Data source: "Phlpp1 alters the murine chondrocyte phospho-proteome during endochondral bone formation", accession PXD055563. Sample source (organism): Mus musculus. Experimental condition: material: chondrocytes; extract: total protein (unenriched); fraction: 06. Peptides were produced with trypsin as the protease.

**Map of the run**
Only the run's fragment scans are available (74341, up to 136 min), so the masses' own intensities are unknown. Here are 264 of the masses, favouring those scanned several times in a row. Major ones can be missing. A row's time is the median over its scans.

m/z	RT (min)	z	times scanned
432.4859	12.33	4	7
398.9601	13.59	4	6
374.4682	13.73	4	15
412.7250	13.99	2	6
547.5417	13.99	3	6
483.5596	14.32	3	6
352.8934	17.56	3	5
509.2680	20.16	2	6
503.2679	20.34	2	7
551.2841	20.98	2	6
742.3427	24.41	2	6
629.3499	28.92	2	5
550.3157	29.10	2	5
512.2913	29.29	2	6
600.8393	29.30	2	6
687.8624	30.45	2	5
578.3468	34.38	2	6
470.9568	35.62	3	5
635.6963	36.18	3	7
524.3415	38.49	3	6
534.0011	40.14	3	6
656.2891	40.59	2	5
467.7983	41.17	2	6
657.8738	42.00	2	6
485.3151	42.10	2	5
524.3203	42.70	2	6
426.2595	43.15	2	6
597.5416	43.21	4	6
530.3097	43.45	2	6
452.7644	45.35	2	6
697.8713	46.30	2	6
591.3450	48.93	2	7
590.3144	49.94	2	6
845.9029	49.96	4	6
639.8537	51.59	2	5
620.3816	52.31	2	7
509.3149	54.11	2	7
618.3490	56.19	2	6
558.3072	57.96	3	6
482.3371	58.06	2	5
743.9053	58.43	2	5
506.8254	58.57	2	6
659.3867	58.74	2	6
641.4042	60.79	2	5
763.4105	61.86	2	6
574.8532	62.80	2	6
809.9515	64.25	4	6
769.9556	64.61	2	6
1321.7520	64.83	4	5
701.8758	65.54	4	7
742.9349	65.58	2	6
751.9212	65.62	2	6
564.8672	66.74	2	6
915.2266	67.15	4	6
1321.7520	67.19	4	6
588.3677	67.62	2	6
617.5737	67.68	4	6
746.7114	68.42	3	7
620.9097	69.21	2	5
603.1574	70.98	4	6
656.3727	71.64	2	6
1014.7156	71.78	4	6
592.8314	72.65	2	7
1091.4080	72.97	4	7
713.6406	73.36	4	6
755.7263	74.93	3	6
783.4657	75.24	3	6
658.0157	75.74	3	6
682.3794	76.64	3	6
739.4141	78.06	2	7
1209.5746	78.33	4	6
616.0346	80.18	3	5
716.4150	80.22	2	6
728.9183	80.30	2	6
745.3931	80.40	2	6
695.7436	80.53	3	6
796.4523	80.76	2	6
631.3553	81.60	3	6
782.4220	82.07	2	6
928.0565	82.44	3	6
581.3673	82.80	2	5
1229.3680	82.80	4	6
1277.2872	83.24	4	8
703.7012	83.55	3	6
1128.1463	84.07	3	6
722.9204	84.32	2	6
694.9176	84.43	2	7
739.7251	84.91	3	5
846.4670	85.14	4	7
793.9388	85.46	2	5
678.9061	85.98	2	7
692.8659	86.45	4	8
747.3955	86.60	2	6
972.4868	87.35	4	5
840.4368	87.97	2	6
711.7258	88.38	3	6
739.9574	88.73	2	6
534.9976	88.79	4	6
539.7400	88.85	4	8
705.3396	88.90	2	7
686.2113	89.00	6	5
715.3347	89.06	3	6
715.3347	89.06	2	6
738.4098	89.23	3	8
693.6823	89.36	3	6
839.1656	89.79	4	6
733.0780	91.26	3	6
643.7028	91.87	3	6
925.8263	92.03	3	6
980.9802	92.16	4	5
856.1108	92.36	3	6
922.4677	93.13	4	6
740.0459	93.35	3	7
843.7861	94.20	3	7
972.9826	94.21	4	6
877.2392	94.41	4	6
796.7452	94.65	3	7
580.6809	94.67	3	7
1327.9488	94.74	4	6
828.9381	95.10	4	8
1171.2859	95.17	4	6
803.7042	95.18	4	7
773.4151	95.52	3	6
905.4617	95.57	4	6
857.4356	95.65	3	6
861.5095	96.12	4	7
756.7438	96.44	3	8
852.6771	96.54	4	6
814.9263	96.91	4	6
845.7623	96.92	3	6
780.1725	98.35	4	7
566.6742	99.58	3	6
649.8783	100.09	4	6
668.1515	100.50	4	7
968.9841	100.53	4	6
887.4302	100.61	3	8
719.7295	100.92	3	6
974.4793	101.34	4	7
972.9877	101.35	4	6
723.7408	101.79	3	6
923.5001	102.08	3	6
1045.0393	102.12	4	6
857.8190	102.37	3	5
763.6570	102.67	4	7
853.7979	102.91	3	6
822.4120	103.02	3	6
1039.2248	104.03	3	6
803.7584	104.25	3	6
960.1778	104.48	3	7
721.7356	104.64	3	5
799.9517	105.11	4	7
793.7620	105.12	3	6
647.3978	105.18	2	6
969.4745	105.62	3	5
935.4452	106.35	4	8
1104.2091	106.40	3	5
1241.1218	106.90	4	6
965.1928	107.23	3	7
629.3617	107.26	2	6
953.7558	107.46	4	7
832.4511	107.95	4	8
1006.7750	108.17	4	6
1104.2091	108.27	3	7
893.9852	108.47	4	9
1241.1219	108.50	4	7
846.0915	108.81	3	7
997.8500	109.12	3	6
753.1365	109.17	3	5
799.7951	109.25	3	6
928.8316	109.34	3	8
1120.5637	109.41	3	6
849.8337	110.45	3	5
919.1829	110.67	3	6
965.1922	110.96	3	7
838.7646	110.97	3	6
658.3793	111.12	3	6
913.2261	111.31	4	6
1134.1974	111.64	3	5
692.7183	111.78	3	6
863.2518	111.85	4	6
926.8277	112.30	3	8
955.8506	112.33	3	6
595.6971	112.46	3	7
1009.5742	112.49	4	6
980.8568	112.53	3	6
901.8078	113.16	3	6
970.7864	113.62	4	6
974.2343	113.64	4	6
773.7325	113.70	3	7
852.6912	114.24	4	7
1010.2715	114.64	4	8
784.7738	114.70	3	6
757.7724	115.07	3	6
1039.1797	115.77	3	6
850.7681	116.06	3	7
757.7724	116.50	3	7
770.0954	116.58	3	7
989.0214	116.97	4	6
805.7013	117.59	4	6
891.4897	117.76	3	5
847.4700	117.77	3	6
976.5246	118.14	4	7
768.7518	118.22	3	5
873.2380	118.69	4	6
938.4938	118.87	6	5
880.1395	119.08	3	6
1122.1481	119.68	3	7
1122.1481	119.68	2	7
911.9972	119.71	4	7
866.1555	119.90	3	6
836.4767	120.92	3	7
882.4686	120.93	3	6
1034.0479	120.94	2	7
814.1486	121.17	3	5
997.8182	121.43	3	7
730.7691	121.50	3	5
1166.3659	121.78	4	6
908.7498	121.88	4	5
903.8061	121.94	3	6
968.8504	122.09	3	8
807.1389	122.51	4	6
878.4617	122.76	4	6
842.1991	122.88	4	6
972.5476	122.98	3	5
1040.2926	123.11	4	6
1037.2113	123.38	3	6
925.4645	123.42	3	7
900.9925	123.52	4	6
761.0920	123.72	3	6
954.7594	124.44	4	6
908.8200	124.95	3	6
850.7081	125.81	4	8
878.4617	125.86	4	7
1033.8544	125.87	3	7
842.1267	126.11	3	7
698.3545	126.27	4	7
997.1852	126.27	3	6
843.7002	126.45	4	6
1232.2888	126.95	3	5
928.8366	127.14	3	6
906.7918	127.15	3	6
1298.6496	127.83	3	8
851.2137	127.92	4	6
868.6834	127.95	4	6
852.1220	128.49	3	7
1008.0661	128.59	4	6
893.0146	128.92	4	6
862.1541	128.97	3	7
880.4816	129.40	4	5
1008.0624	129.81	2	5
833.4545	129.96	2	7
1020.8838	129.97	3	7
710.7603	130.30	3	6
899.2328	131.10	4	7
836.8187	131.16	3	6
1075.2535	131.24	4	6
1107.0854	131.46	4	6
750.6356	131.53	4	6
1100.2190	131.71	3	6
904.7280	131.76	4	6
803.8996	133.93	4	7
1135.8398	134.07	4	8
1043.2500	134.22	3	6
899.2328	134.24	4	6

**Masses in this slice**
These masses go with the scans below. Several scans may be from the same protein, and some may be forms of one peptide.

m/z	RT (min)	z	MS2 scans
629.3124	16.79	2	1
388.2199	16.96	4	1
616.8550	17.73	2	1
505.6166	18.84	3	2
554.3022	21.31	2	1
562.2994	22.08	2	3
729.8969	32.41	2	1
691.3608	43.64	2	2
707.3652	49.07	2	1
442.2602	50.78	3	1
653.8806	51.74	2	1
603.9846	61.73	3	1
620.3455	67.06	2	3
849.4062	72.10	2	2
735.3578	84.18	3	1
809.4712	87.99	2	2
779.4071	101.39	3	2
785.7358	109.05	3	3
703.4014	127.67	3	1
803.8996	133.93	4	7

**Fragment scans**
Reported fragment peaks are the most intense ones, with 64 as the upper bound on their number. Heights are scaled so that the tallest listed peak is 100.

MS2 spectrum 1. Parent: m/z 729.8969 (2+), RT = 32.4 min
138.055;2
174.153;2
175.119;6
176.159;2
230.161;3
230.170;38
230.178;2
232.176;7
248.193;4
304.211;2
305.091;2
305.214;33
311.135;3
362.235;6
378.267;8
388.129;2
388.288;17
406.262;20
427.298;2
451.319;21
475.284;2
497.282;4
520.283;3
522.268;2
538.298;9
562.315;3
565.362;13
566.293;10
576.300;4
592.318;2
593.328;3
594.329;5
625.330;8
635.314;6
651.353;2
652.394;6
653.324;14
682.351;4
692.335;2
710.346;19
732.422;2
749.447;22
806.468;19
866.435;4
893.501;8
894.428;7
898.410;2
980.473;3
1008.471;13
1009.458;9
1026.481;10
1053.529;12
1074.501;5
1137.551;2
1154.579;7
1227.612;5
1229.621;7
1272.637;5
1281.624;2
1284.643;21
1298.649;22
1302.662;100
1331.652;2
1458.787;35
Annotated peaks: y1 +K[+304.2071] at 451.319 | y2 +N at 565.362 | y3 +S at 652.394 | y4 +P at 749.447 | y5 +G at 806.468 | y6 +S at 893.501 | y7 +C[+57.0215] at 1053.529 | b1 +[+304.2071]-T at 406.262 | b2 +C[+57.0215] at 566.293 | b3 +S at 653.324 | b4 +G at 710.346 | b6 +PS at 894.428 | b7 +N at 1008.471 | y4-NH3 at 732.422 | b3-H2O at 635.314 | b4-H2O at 692.335 | a1 at 378.267 | a2 at 538.298 | a3 at 625.330 | a4 at 682.351 | a6 at 866.435 | a7 at 980.473 | prec at 1458.787 | int. C[+57.0215]SG at 305.091 | intact tag at 305.214
Putative peptide: [+304.2071]-TC[+57.0215]SGPSNK[+304.2071]
Conf.: confident, 99%
Source protein: Protein disulfide isomerase Creld2 (Creld2, Q9CYA0)

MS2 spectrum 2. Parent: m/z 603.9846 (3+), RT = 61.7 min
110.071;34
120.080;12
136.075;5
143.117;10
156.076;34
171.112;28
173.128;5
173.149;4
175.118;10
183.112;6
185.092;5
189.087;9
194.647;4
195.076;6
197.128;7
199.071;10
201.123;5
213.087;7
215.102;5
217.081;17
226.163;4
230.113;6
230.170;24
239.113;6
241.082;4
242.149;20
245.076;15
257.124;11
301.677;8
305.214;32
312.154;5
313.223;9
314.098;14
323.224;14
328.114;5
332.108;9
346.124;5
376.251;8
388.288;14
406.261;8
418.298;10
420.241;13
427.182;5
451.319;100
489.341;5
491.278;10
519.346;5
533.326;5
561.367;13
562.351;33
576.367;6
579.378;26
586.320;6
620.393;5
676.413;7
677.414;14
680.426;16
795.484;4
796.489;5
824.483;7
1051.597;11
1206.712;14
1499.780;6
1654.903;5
Annotated peaks: y1 +K[+304.2071] at 451.319 | y1^2 at 226.163 | y2 +Q at 579.378 | y3 +T at 680.426 | b2 +LG at 171.112 | b3 +A at 242.149 | y2-H2O at 561.367 | y2-NH3 at 562.351 | a2 at 143.117 | int. DES-H2O at 314.098 | int. SEE-H2O at 328.114 | int. DES at 332.108 | int. SEE at 346.124 | intact tag at 305.214
Putative peptide: LGAVDESLSEETQK[+304.2071]
Conf.: leaning, 75%
Source protein: ERO1-like protein alpha (Ero1a, Q8R180), if the peptide is right

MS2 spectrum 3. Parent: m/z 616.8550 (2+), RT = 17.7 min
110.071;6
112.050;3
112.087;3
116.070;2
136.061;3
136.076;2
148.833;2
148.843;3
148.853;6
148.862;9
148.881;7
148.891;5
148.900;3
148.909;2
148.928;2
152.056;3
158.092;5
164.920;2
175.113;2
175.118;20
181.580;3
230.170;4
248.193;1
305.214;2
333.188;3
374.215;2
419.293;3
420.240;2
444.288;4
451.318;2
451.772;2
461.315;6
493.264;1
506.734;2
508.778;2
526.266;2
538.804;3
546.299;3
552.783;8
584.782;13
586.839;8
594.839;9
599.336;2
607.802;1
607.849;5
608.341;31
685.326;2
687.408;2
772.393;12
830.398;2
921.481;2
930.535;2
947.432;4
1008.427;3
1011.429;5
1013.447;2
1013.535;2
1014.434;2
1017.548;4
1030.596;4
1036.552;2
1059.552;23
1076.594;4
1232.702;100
Annotated peaks: y1 +R at 175.118 | y3 +AQ at 374.215 | y5 +TA at 546.299 | y7 +PE at 772.393 | b1 +[+304.2071]-R at 461.315 | b3 +PE at 687.408 | b6 +TAA at 930.535 | y1-NH3 at 158.092 | prec-H2O^2 at 607.849 | prec-NH3^2 at 608.341 | prec at 1232.702 | imm(R-NH3) at 112.087 | intact tag at 305.214
Putative peptide: [+304.2071]-RPETAAQR
Conf.: fairly confident, 90%
Source protein: ERO1-like protein alpha (Ero1a, Q8R180)

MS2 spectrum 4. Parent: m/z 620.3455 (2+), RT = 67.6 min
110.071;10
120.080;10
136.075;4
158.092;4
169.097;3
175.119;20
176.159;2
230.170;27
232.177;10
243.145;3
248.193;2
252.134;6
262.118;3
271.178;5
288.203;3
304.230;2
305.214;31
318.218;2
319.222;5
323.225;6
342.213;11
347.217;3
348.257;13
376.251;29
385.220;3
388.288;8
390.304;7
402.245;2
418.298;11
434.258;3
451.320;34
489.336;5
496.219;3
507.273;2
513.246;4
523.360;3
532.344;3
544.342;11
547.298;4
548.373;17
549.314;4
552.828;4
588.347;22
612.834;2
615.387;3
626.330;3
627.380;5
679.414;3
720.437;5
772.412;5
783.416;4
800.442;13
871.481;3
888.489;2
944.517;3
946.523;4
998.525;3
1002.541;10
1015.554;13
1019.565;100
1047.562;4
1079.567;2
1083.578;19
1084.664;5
Annotated peaks: y1 +R at 175.119 | y2 +I at 288.203 | y3 +N at 402.245 | y4 +F at 549.314 | b1 +[+304.2071]-A at 376.251 | b3 +PA at 544.342 | y1-NH3 at 158.092 | y2-NH3 at 271.178 | y3-NH3 at 385.220 | y7-CH4SO at 800.442 | b4-CH4SO at 627.380 | b6-CH4SO at 888.489 | b7-H2O at 1047.562 | a1 at 348.257 | prec-CH4SO^2 at 588.347 | imm(F) at 120.080 | intact tag at 305.214
Putative peptide: [+304.2071]-APAM[+15.9949]FNIR
Conf.: confident, 99%
Source protein: Small ribosomal subunit protein eS1 (Rps3a, P97351)

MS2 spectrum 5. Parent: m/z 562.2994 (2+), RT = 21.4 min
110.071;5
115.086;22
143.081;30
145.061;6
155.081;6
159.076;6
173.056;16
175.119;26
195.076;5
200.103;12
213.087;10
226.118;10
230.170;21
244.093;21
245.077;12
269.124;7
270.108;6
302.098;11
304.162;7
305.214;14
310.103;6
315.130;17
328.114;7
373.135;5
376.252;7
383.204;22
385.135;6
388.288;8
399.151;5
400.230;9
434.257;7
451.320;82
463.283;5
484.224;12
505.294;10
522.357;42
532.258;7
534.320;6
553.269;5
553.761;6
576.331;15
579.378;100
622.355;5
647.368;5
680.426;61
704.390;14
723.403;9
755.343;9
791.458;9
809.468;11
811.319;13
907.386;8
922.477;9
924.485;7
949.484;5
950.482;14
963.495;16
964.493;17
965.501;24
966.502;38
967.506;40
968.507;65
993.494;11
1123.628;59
Annotated peaks: y1 +K[+304.2071] at 451.320 | y2 +A at 522.357 | y3 +G at 579.378 | y4 +T at 680.426 | y5 +E at 809.468 | b2 +AA at 143.081 | b3 +G at 200.103 | b4 +D at 315.130 | y5-H2O at 791.458 | y7-NH3 at 964.493 | a2 at 115.086 | int. AGD at 244.093 | int. GDE at 302.098 | int. AGDE at 373.135 | intact tag at 305.214
Putative peptide: AAGDETGAK[+304.2071]
Conf.: confident, 99%
Source protein: Small ribosomal subunit protein eS1 (Rps3a, P97351)

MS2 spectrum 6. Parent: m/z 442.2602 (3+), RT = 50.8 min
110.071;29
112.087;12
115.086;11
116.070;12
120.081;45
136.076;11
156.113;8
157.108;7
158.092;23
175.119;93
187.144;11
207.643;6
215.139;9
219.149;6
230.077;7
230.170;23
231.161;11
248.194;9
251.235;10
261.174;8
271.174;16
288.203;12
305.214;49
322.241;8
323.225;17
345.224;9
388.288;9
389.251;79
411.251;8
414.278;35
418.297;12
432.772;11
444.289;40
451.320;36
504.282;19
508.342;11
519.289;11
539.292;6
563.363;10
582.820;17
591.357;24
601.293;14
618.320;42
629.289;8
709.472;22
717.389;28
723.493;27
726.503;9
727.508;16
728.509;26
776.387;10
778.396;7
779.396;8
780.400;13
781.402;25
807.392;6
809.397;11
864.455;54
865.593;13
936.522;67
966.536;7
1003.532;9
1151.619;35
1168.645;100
Annotated peaks: y1 +R at 175.119 | y2 +L at 288.203 | y3 +T at 389.251 | y4 +D at 504.282 | y5 +N at 618.320 | y6 +V at 717.389 | y7 +F at 864.455 | b1^2 +[+304.2071]-R at 231.161 | b4^2 +FVN at 411.251 | b5 +D at 936.522 | b6^2 +T at 519.289 | y1-H2O at 157.108 | y1-NH3 at 158.092 | y2-NH3 at 271.174 | y5-NH3 at 601.293 | b2-NH3 at 591.357 | b3-H2O^2 at 345.224 | int. TL-CO at 187.144 | int. TL at 215.139 | int. ND at 230.077 | imm(R-NH3) at 112.087 | imm(F) at 120.081 | intact tag at 305.214
Putative peptide: [+304.2071]-RFVNDTLR
Conf.: confident, 99%
Source protein: Spliceosome-associated protein CWC15 homolog (Cwc15, Q9JHS9)

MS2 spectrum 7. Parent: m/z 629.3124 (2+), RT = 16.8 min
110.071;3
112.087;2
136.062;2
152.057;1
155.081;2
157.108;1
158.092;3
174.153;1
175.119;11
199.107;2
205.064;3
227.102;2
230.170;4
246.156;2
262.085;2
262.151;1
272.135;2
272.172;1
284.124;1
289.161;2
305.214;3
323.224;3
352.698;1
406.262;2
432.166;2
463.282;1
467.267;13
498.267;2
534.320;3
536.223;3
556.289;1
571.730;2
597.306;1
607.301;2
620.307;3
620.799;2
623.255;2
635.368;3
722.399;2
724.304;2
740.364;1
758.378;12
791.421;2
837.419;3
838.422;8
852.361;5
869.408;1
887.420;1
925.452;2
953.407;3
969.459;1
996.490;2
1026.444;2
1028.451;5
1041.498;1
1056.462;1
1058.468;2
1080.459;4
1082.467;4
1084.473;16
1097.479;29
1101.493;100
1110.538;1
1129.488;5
Annotated peaks: y1 +R at 175.119 | y2 +N at 289.161 | y4 +SC[+57.0215] at 536.223 | y5 +S at 623.255 | y6 +T at 724.304 | y8 +GA at 852.361 | b1 +[+304.2071]-T at 406.262 | b2 +G at 463.282 | b3 +A at 534.320 | b4 +T at 635.368 | b5 +S at 722.399 | b7 +SC[+57.0215] at 969.459 | y1-H2O at 157.108 | y1-NH3 at 158.092 | y2-NH3 at 272.135 | y3-NH3 at 432.166 | b6-H2O at 791.421 | prec-H2O^2 at 620.307 | prec-NH3^2 at 620.799 | imm(R-NH3) at 112.087 | intact tag at 305.214
Putative peptide: [+304.2071]-TGATSSC[+57.0215]NR
Conf.: confident, 99%
Source protein: Histone-lysine N-methyltransferase 2D (Kmt2d, Q6PDK2)

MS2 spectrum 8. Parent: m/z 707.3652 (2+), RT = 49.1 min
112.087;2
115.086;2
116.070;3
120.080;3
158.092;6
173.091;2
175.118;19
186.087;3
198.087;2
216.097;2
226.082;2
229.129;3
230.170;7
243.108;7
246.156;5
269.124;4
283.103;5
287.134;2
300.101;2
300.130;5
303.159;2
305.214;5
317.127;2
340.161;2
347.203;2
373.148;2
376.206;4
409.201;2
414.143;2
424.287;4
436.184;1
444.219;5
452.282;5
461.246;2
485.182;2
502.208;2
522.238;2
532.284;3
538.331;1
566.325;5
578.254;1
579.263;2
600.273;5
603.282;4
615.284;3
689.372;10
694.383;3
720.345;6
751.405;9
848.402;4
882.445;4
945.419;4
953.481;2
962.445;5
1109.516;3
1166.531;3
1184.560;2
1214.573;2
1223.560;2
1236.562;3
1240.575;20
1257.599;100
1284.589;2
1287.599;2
Annotated peaks: y1 +R at 175.118 | y2 +A at 246.156 | y3 +T at 347.203 | y4 +N at 461.246 | y5 +A at 532.284 | y7 +GM at 720.345 | y8 +Q at 848.402 | y9 +N at 962.445 | b1 +[+304.2071]-F at 452.282 | b2 +N at 566.325 | b3 +Q at 694.383 | b4 +G at 751.405 | b5 +M at 882.445 | b6 +A at 953.481 | y1-NH3 at 158.092 | y2-NH3 at 229.129 | y4-NH3 at 444.219 | y9-NH3 at 945.419 | a1 at 424.287 | a2 at 538.331 | int. ANT-H2O at 269.124 | int. ANT at 287.134 | int. NQG at 300.130 | int. QGM at 317.127 | imm(R-NH3) at 112.087 | imm(F) at 120.080 | intact tag at 305.214
Putative peptide: [+304.2071]-FNQGMANTAR
Conf.: confident, 99%
Source protein: Protein disulfide isomerase Creld2 (Creld2, Q9CYA0)

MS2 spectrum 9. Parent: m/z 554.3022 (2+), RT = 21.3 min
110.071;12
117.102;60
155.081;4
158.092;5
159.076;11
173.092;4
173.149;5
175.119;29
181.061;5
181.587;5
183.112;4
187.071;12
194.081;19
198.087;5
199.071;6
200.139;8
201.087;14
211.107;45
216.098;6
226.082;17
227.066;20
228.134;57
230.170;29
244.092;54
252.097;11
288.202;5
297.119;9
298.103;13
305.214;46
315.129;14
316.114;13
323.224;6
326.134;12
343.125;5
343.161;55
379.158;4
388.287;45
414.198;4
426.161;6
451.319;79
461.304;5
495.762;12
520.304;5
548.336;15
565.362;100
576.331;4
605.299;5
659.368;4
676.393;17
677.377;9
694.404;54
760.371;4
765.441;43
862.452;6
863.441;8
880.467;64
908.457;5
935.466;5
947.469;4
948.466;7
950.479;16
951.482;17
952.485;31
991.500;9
Annotated peaks: y1 +K[+304.2071] at 451.319 | y2 +N at 565.362 | y3 +E at 694.404 | y4 +A at 765.441 | y5 +D at 880.467 | b2 +VQ at 228.134 | b3 +D at 343.161 | b4 +A at 414.198 | y2-NH3 at 548.336 | y3-H2O at 676.393 | y3-NH3 at 677.377 | y5-H2O at 862.452 | y5-NH3 at 863.441 | y6-NH3 at 991.500 | y6-H2O^2 at 495.762 | b2-NH3 at 211.107 | b3-NH3 at 326.134 | a2 at 200.139 | int. DA-CO at 159.076 | int. AE-CO at 173.092 | int. DA at 187.071 | int. AE at 201.087 | int. QD-CO at 216.098 | int. QD at 244.092 | int. DAE-H2O at 298.103 | int. QDA at 315.129 | int. DAE at 316.114 | intact tag at 305.214
Putative peptide: VQDAENK[+304.2071]
Conf.: confident, 99%
Source protein: ERO1-like protein alpha (Ero1a, Q8R180)

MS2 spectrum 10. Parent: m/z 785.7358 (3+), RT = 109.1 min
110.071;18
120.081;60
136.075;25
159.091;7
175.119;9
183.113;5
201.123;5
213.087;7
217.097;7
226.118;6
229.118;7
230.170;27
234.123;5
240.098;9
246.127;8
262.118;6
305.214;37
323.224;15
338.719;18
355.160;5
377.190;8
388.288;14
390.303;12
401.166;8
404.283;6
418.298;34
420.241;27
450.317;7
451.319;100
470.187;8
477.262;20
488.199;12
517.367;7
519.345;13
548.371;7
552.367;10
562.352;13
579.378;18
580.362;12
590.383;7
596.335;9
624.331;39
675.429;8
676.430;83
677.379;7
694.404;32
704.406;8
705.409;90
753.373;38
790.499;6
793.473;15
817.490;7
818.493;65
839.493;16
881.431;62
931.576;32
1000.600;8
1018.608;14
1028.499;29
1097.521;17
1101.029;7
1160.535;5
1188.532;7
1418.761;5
Annotated peaks: y1 +K[+304.2071] at 451.319 | y2 +E at 580.362 | y3 +N at 694.404 | y4 +V at 793.473 | b1 +[+304.2071]-N[+0.9840] at 420.241 | b2 +G at 477.262 | b3 +F at 624.331 | b4 +E at 753.373 | b5 +Q at 881.431 | b6 +F at 1028.499 | b7 +C[+57.0215] at 1188.532 | y2-H2O at 562.352 | y3-NH3 at 677.379 | a3 at 596.335 | a7 at 1160.535 | imm(F) at 120.081 | intact tag at 305.214
Putative peptide: [+304.2071]-N[+0.9840]GFEQFC[+57.0215]INFVNEK[+304.2071]
Conf.: confident, 99%
Source protein: Unconventional myosin-Ie (Myo1e, E9Q634) (or a close relative)

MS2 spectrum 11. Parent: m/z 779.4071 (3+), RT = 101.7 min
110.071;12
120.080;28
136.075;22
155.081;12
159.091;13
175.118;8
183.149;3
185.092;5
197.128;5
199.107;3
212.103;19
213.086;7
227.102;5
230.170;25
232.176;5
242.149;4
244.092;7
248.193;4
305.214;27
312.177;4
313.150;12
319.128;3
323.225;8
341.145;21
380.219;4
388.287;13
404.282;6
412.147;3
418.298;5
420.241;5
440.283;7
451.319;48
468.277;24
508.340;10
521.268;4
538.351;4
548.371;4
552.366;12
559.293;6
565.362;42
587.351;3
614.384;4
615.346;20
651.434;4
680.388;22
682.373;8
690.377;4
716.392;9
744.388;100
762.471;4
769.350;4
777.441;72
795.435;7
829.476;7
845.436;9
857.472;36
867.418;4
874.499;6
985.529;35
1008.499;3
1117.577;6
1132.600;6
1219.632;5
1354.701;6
Annotated peaks: y1 +K[+304.2071] at 451.319 | y2 +G at 508.340 | y3 +G at 565.362 | y4 +D at 680.388 | y5 +P at 777.441 | y9 at 1117.577 | y9^2 at 559.293 | b1 +[+304.2071]-Y at 468.277 | b2 +F at 615.346 | b3 +E at 744.388 | b4 +I at 857.472 | b5 +Q at 985.529 | b6 +F at 1132.600 | b7 +S at 1219.632 | y5-H2O^2 at 380.219 | a1 at 440.283 | a2 at 587.351 | a3 at 716.392 | a4 at 829.476 | int. PG at 155.081 | int. SP at 185.092 | int. EP-CO at 199.107 | int. PGG at 212.103 | int. PD at 213.086 | int. EP at 227.102 | int. IQ at 242.149 | int. GGE at 244.092 | int. PGGE at 341.145 | imm(F) at 120.080 | imm(Y) at 136.075 | intact tag at 305.214
Putative peptide: [+304.2071]-YFEIQFSPGGEPDGGK[+304.2071]
Conf.: confident, 99%
Source protein: Unconventional myosin-Ie (Myo1e, E9Q634)

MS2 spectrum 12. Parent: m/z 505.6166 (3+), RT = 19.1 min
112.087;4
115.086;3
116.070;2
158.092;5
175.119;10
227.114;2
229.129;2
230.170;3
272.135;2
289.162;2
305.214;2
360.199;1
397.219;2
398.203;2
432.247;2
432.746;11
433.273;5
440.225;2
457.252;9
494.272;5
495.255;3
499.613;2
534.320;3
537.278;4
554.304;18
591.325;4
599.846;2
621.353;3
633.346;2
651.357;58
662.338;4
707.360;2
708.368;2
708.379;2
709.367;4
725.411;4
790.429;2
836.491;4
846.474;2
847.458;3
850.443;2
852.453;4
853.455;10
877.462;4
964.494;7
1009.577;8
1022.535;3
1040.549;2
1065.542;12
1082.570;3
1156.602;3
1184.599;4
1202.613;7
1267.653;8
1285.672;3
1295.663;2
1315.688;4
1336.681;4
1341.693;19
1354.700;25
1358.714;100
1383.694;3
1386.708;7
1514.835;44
Annotated peaks: y1 +R at 175.119 | y3 +GG at 289.162 | y4 +A at 360.199 | y5 +P at 457.252 | y5^2 at 229.129 | y6 +P at 554.304 | y7 +P at 651.357 | y11 at 1082.570 | b1 +[+304.2071]-Q at 433.273 | b2 +T at 534.320 | b3 +S at 621.353 | b4 +S at 708.379 | b5^2 +R at 432.746 | y1-NH3 at 158.092 | y3-NH3 at 272.135 | y5-NH3 at 440.225 | y6-NH3 at 537.278 | y8-NH3 at 790.429 | y9-NH3 at 877.462 | y10-NH3 at 964.494 | y11-NH3 at 1065.542 | b5-H2O at 846.474 | b5-NH3 at 847.458 | b10-H2O^2 at 633.346 | prec-H2O^3 at 499.613 | prec at 1514.835 | imm(R-NH3) at 112.087 | intact tag at 305.214
Putative peptide: [+304.2071]-QTSSRPPPAGGR
Conf.: confident, 99%
Source protein: Unconventional myosin-Ie (Myo1e, E9Q634)

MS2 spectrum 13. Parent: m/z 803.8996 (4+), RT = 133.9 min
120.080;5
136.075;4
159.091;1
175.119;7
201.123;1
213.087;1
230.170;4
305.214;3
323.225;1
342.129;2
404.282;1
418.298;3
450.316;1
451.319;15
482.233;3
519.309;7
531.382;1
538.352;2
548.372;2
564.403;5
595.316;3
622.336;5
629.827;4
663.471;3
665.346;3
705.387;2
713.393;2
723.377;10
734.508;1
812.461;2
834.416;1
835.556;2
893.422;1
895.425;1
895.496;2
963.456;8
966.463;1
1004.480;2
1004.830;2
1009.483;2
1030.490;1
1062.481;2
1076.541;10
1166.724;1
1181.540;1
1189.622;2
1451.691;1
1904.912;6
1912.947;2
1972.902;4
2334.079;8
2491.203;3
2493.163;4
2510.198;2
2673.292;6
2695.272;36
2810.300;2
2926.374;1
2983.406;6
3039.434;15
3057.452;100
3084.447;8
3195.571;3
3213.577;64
Annotated peaks: nothing assigned
Putative peptide: no peptide assigned

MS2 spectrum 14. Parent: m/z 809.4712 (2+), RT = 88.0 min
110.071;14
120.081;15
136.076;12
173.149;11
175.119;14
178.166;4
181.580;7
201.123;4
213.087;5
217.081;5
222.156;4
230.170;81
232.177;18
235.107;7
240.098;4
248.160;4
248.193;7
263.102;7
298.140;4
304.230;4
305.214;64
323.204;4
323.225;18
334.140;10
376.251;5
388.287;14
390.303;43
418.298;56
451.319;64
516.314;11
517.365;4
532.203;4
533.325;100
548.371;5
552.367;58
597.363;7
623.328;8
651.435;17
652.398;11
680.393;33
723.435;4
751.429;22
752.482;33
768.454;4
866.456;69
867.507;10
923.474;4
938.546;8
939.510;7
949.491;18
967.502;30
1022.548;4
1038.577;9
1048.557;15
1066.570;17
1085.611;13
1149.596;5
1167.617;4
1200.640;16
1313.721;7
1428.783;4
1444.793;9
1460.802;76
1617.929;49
Annotated peaks: y1 +K[+304.2071] at 451.319 | y2 +T at 552.367 | y3 +V at 651.435 | y4 +T at 752.482 | y5 +D at 867.507 | y6 +A at 938.546 | y7 +F at 1085.611 | y8 +D at 1200.640 | b1 +[+304.2071]-I at 418.298 | b2 +D at 533.325 | b3 +F at 680.393 | b4 +A at 751.429 | b5 +D at 866.456 | b6 +T at 967.502 | b7 +V at 1066.570 | b8 +T at 1167.617 | b6-H2O at 949.491 | b7-H2O at 1048.557 | a1 at 390.303 | a3 at 652.398 | a4 at 723.435 | a6 at 939.510 | a7 at 1038.577 | prec at 1617.929 | int. TV at 201.123 | int. DT at 217.081 | int. DF-CO at 235.107 | int. DF at 263.102 | int. DFA at 334.140 | imm(F) at 120.081 | intact tag at 305.214
Putative peptide: [+304.2071]-IDFADTVTK[+304.2071]
Conf.: confident, 99%
Source protein: Unconventional myosin-Ie (Myo1e, E9Q634)

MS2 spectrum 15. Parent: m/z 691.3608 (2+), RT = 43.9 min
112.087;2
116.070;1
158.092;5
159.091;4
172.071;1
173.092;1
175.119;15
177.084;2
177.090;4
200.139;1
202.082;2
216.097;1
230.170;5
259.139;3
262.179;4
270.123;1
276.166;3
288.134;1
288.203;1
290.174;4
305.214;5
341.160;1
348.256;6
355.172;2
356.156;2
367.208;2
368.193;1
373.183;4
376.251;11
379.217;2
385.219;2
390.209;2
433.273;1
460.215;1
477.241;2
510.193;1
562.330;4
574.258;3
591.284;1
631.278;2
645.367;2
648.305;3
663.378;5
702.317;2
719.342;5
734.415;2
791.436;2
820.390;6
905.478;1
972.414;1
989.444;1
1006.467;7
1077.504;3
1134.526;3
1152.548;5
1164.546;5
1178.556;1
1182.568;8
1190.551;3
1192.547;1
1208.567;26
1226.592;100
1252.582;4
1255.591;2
Annotated peaks: y1 +R at 175.119 | y2 +T at 276.166 | y3 +N at 390.209 | y4 +S at 477.241 | y5 +N at 591.284 | y6 +G at 648.305 | y7 +A at 719.342 | y8 +T at 820.390 | y9 +W at 1006.467 | b1 +[+304.2071]-A at 376.251 | b2 +W at 562.330 | b3 +T at 663.378 | b4 +A at 734.415 | b5 +G at 791.436 | b6 +N at 905.478 | y1-NH3 at 158.092 | y2-NH3 at 259.139 | y3-NH3 at 373.183 | y4-NH3 at 460.215 | y5-NH3 at 574.258 | y6-NH3 at 631.278 | y7-NH3 at 702.317 | y9-NH3 at 989.444 | b3-H2O at 645.367 | a1 at 348.256 | imm(R-NH3) at 112.087 | imm(W) at 159.091 | intact tag at 305.214
Putative peptide: [+304.2071]-AWTAGNSNTR
Conf.: confident, 99%
Source protein: Non-selective voltage-gated ion channel VDAC1 (Vdac1, Q60932)

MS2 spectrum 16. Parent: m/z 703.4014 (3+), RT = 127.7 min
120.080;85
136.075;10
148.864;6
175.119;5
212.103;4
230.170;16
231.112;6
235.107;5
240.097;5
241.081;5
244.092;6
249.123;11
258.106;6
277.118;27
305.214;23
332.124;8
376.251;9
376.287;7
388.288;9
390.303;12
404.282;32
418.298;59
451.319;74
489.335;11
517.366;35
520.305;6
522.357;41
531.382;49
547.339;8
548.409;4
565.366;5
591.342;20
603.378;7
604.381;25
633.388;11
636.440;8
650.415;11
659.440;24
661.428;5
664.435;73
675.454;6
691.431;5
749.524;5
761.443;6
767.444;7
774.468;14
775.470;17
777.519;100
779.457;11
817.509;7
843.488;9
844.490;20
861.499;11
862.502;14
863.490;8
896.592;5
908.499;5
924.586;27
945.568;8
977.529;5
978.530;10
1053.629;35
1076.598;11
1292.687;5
Annotated peaks: y1 +K[+304.2071] at 451.319 | y2 +A at 522.357 | y3 +Q at 650.415 | y4 +E at 779.457 | y5 +E at 908.499 | b1 +[+304.2071]-V at 404.282 | b2 +L at 517.366 | b3 +F at 664.435 | b4 +L at 777.519 | b5 +F at 924.586 | b6 +E at 1053.629 | y3-NH3 at 633.388 | y4-H2O at 761.443 | a1 at 376.287 | a3 at 636.440 | a4 at 749.524 | a5 at 896.592 | int. EQ-H2O at 240.097 | int. FE-CO at 249.123 | int. EQ at 258.106 | int. FE at 277.118 | imm(F) at 120.080 | intact tag at 305.214
Putative peptide: [+304.2071]-VLFLFEFEEQAK[+304.2071]
Conf.: confident, 99%
Source protein: Elongator complex protein 1 (Elp1, Q7TT37)

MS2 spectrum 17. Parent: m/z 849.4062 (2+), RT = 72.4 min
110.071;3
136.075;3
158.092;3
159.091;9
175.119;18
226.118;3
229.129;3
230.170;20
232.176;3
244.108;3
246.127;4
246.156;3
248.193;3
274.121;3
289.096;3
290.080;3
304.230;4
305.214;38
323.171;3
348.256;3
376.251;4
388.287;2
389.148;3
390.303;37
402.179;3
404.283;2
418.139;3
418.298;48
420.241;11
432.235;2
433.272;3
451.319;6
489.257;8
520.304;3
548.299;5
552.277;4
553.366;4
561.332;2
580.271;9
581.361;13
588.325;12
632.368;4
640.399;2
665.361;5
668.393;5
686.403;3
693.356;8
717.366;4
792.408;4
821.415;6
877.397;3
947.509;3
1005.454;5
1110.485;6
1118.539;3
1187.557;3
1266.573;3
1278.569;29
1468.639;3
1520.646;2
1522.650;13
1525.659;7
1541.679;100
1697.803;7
Annotated peaks: y1 +R at 175.119 | y2 +A at 246.156 | y3 +W at 432.235 | y4 +G at 489.257 | y5 +V at 588.325 | y6 +E at 717.366 | y7 +C[+57.0215] at 877.397 | y8 +Q at 1005.454 | y9 +I at 1118.539 | y10 +C[+57.0215] at 1278.569 | b1 +[+304.2071]-D at 420.241 | b2 +C[+57.0215] at 580.271 | b3 +I at 693.356 | b4 +Q at 821.415 | b6 +C[+57.0215]E at 1110.485 | b8 +VG at 1266.573 | y1-NH3 at 158.092 | y2-NH3 at 229.129 | a2 at 552.277 | a3 at 665.361 | prec at 1697.803 | int. C[+57.0215]EV at 389.148 | int. C[+57.0215]IQ at 402.179 | int. QC[+57.0215]E at 418.139 | imm(W) at 159.091 | intact tag at 305.214
Putative peptide: [+304.2071]-DC[+57.0215]IQC[+57.0215]EVGWAR
Conf.: confident, 99%
Source protein: Protein disulfide isomerase Creld2 (Creld2, Q9CYA0)

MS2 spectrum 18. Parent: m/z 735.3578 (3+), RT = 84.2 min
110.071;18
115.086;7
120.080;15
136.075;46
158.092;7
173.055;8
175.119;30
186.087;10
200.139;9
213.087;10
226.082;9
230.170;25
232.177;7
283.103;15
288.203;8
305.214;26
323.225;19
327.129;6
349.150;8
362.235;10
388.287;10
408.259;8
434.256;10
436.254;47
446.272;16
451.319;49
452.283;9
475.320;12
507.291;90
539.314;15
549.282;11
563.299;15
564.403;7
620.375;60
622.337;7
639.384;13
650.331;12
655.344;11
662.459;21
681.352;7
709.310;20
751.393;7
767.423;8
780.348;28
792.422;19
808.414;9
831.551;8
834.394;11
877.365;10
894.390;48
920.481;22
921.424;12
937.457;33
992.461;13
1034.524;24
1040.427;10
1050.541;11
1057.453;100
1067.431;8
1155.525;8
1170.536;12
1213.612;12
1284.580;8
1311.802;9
Annotated peaks: y1 +R at 175.119 | y2 +L at 288.203 | y4 +C[+57.0215]T at 549.282 | y5 +C[+57.0215] at 709.310 | y6 +A at 780.348 | y7 +N at 894.390 | y8 +Y at 1057.453 | y9 +I at 1170.536 | y10 +N at 1284.580 | b1 +[+304.2071]-M at 436.254 | b2 +A at 507.291 | b3 +L at 620.375 | b5 +DG at 792.422 | b6 +Q at 920.481 | b7 +N at 1034.524 | y1-NH3 at 158.092 | y7-NH3 at 877.365 | y8-NH3 at 1040.427 | a1 at 408.259 | int. DG at 173.055 | int. GQ at 186.087 | int. YNA at 349.150 | imm(Y) at 136.075 | intact tag at 305.214
Putative peptide: [+304.2071]-MALDGQNIYNAC[+57.0215]C[+57.0215]TLR
Conf.: confident, 99%
Source protein: Polypyrimidine tract-binding protein 3 (Ptbp3, Q8BHD7)

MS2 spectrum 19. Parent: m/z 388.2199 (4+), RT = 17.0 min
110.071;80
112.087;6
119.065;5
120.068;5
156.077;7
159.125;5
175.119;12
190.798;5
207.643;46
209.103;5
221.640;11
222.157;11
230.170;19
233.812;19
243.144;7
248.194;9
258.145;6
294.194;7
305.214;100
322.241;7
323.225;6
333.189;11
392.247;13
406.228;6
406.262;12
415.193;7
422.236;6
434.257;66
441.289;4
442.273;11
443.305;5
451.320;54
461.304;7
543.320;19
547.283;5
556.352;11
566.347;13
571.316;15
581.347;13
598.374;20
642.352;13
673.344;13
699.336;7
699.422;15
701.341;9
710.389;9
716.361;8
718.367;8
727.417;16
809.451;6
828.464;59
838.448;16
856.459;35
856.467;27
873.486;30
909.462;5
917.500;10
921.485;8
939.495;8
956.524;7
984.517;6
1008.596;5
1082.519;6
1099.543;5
Annotated peaks: y1 +K[+304.2071] at 451.320 | y2 +D at 566.347 | b1 +[+304.2071]-H at 442.273 | b1^2 at 221.640 | b2 +R at 598.374 | b3 +E at 727.417 | b3^3 at 243.144 | b4 +E at 856.459 | b5 +Q at 984.517 | b6 +D at 1099.543 | b2-NH3 at 581.347 | b3-NH3 at 710.389 | b4-H2O at 838.448 | b6-NH3 at 1082.519 | a3 at 699.422 | a4 at 828.464 | a5 at 956.524 | int. REE at 415.193 | imm(H) at 110.071 | imm(R-NH3) at 112.087 | intact tag at 305.214
Putative peptide: [+304.2071]-HREEQDK[+304.2071]
Conf.: confident, 99%
Source protein: Cyclin-dependent kinase 11B (Cdk11b, P24788)

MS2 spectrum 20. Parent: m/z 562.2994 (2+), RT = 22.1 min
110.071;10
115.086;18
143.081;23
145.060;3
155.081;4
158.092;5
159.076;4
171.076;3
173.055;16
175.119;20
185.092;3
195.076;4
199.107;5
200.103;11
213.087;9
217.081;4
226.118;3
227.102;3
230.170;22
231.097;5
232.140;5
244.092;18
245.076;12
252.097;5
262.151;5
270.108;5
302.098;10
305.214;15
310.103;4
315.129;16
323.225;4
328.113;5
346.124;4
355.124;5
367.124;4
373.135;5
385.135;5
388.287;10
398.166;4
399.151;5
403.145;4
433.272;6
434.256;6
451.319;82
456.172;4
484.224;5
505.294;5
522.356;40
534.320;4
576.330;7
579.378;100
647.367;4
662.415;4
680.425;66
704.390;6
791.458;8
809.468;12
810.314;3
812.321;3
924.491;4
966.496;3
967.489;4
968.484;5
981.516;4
Same precursor as scan 5. The peaks in common include scan 5's b2, b3, b4, y1, y2, y3, y4 and y5.
Annotated peaks: y1 +K[+304.2071] at 451.319 | y2 +A at 522.356 | y3 +G at 579.378 | y4 +T at 680.425 | y5 +E at 809.468 | y6 +D at 924.491 | y7 +G at 981.516 | b2 +AA at 143.081 | b3 +G at 200.103 | b4 +D at 315.129 | y4-H2O at 662.415 | y5-H2O at 791.458 | a2 at 115.086 | int. GD-CO at 145.060 | int. TG at 159.076 | int. GD at 173.055 | int. ET-H2O at 213.087 | int. DE-CO at 217.081 | int. ET at 231.097 | int. AGD at 244.092 | int. DE at 245.076 | int. GDE at 302.098 | int. DET-H2O at 328.113 | int. DET at 346.124 | int. AGDE at 373.135 | int. GDET at 403.145 | intact tag at 305.214
Putative peptide: AAGDETGAK[+304.2071]
Conf.: confident, 99%
Source protein: Small ribosomal subunit protein eS1 (Rps3a, P97351)

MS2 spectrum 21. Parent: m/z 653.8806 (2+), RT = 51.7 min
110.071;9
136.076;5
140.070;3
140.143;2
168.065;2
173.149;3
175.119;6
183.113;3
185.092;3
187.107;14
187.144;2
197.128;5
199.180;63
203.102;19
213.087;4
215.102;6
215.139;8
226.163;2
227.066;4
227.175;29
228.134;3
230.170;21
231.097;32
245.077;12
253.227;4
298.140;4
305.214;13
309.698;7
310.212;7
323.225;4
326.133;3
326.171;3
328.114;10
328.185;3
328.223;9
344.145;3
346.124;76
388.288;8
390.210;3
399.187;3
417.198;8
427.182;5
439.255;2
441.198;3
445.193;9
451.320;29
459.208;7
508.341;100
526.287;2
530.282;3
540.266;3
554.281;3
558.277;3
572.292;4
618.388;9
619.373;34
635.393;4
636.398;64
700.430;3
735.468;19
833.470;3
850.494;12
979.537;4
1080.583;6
Annotated peaks: y1 +K[+304.2071] at 451.320 | y2 +G at 508.341 | y3 +Q at 636.398 | y4 +V at 735.468 | y5 +D at 850.494 | y6 +E at 979.537 | y7 +T at 1080.583 | b2 +LI at 227.175 | b3 +T at 328.223 | b5 +ED at 572.292 | y3-H2O at 618.388 | y3-NH3 at 619.373 | y5-NH3 at 833.470 | b3-H2O at 310.212 | b4-H2O at 439.255 | b5-H2O at 554.281 | a2 at 199.180 | int. DV-CO at 187.107 | int. IT-CO at 187.144 | int. IT-H2O at 197.128 | int. TE-CO at 203.102 | int. TE-H2O at 213.087 | int. DV at 215.102 | int. IT at 215.139 | int. ED-H2O at 227.066 | int. VQ at 228.134 | int. TE at 231.097 | int. ED at 245.077 | int. EDV-H2O at 326.133 | int. TED-H2O at 328.114 | int. EDV at 344.145 | int. TED at 346.124 | int. TEDV at 445.193 | int. ITED at 459.208 | intact tag at 305.214
Putative peptide: LITEDVQGK[+304.2071]
Conf.: confident, 99%
Source protein: Small ribosomal subunit protein eS1 (Rps3a, P97351)

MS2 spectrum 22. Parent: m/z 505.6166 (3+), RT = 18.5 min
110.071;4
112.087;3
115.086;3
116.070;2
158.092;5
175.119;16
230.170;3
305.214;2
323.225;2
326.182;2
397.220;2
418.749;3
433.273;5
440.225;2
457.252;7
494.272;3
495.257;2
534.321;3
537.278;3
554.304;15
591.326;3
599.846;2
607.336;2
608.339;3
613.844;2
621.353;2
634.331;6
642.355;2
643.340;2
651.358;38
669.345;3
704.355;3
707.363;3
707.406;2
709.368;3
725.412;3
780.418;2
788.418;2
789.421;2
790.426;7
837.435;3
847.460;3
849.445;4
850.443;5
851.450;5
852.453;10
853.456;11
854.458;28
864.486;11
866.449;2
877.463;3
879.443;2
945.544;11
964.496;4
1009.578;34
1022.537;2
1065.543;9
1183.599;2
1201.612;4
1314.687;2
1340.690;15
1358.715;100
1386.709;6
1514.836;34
Same precursor as scan 12. Recurring here: that scan's b1, b2, b3, y1, y5, y6 and y7.
Annotated peaks: y1 +R at 175.119 | y5 at 457.252 | y6 +P at 554.304 | y7 +P at 651.358 | y7^2 at 326.182 | b1 +[+304.2071]-Q at 433.273 | b2 +T at 534.321 | b3 +S at 621.353 | b5 +SR at 864.486 | b9^2 at 613.844 | b10^2 +G at 642.355 | y1-NH3 at 158.092 | y5-NH3 at 440.225 | y6-NH3 at 537.278 | y7-NH3 at 634.331 | y8-NH3 at 790.426 | y9-NH3 at 877.463 | y10-NH3 at 964.496 | y11-NH3 at 1065.543 | b5-NH3 at 847.460 | prec at 1514.836 | imm(R-NH3) at 112.087 | intact tag at 305.214
Putative peptide: [+304.2071]-QTSSRPPPAGGR
Conf.: confident, 99%
Source protein: Unconventional myosin-Ie (Myo1e, E9Q634)

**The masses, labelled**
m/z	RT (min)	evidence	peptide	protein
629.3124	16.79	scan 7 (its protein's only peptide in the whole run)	[+304.2071]-TGATSSC[+57.0215]NR	Kmt2d (rests on one peptide)
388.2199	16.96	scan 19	[+304.2071]-HREEQDK[+304.2071]	Cdk11b
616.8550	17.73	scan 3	[+304.2071]-RPETAAQR	Ero1a
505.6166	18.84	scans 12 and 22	[+304.2071]-QTSSRPPPAGGR	Myo1e
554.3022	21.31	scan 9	VQDAENK[+304.2071]	Ero1a
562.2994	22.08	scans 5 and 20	AAGDETGAK[+304.2071]	Rps3a
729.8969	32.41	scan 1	[+304.2071]-TC[+57.0215]SGPSNK[+304.2071]	Creld2
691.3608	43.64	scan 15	[+304.2071]-AWTAGNSNTR	Vdac1
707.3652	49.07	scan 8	[+304.2071]-FNQGMANTAR	Creld2
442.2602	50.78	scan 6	[+304.2071]-RFVNDTLR	Cwc15
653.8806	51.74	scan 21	LITEDVQGK[+304.2071]	Rps3a
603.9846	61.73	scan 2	LGAVDESLSEETQK[+304.2071] (uncertain)	Ero1a, if the peptide is right
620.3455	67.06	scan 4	[+304.2071]-APAM[+15.9949]FNIR	Rps3a
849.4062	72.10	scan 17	[+304.2071]-DC[+57.0215]IQC[+57.0215]EVGWAR	Creld2
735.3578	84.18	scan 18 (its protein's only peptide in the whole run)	[+304.2071]-MALDGQNIYNAC[+57.0215]C[+57.0215]TLR	Ptbp3 (rests on one peptide)
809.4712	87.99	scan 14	[+304.2071]-IDFADTVTK[+304.2071]	Myo1e
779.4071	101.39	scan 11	[+304.2071]-YFEIQFSPGGEPDGGK[+304.2071]	Myo1e
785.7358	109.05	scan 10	[+304.2071]-N[+0.9840]GFEQFC[+57.0215]INFVNEK[+304.2071]	Myo1e (or a close relative)
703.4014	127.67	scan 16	[+304.2071]-VLFLFEFEEQAK[+304.2071]	Elp1
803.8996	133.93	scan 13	unassigned	-

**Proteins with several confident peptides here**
- Scans 1, 8 and 17: 3 peptides of Protein disulfide isomerase Creld2 (Creld2, Q9CYA0). These scans cover residues 39-48 and 203-221 of its 350 residues.
- Scans 3 and 9: 2 peptides of ERO1-like protein alpha (Ero1a, Q8R180). These scans cover residues 27-34 and 331-337 of its 464 residues. Scan 2 may belong here too.
- Scans 4, 5, 20 and 21: 3 peptides of Small ribosomal subunit protein eS1 (Rps3a, P97351). These scans cover residues 35-42, 86-94 and 241-249 of its 264 residues.
- Scans 10, 11, 12, 14 and 22: 4 peptides of Unconventional myosin-Ie (Myo1e, E9Q634). These scans cover residues 173-188, 398-411, 764-772 and 1030-1041 of its 1107 residues. 1 of the peptides could also come from a close relative.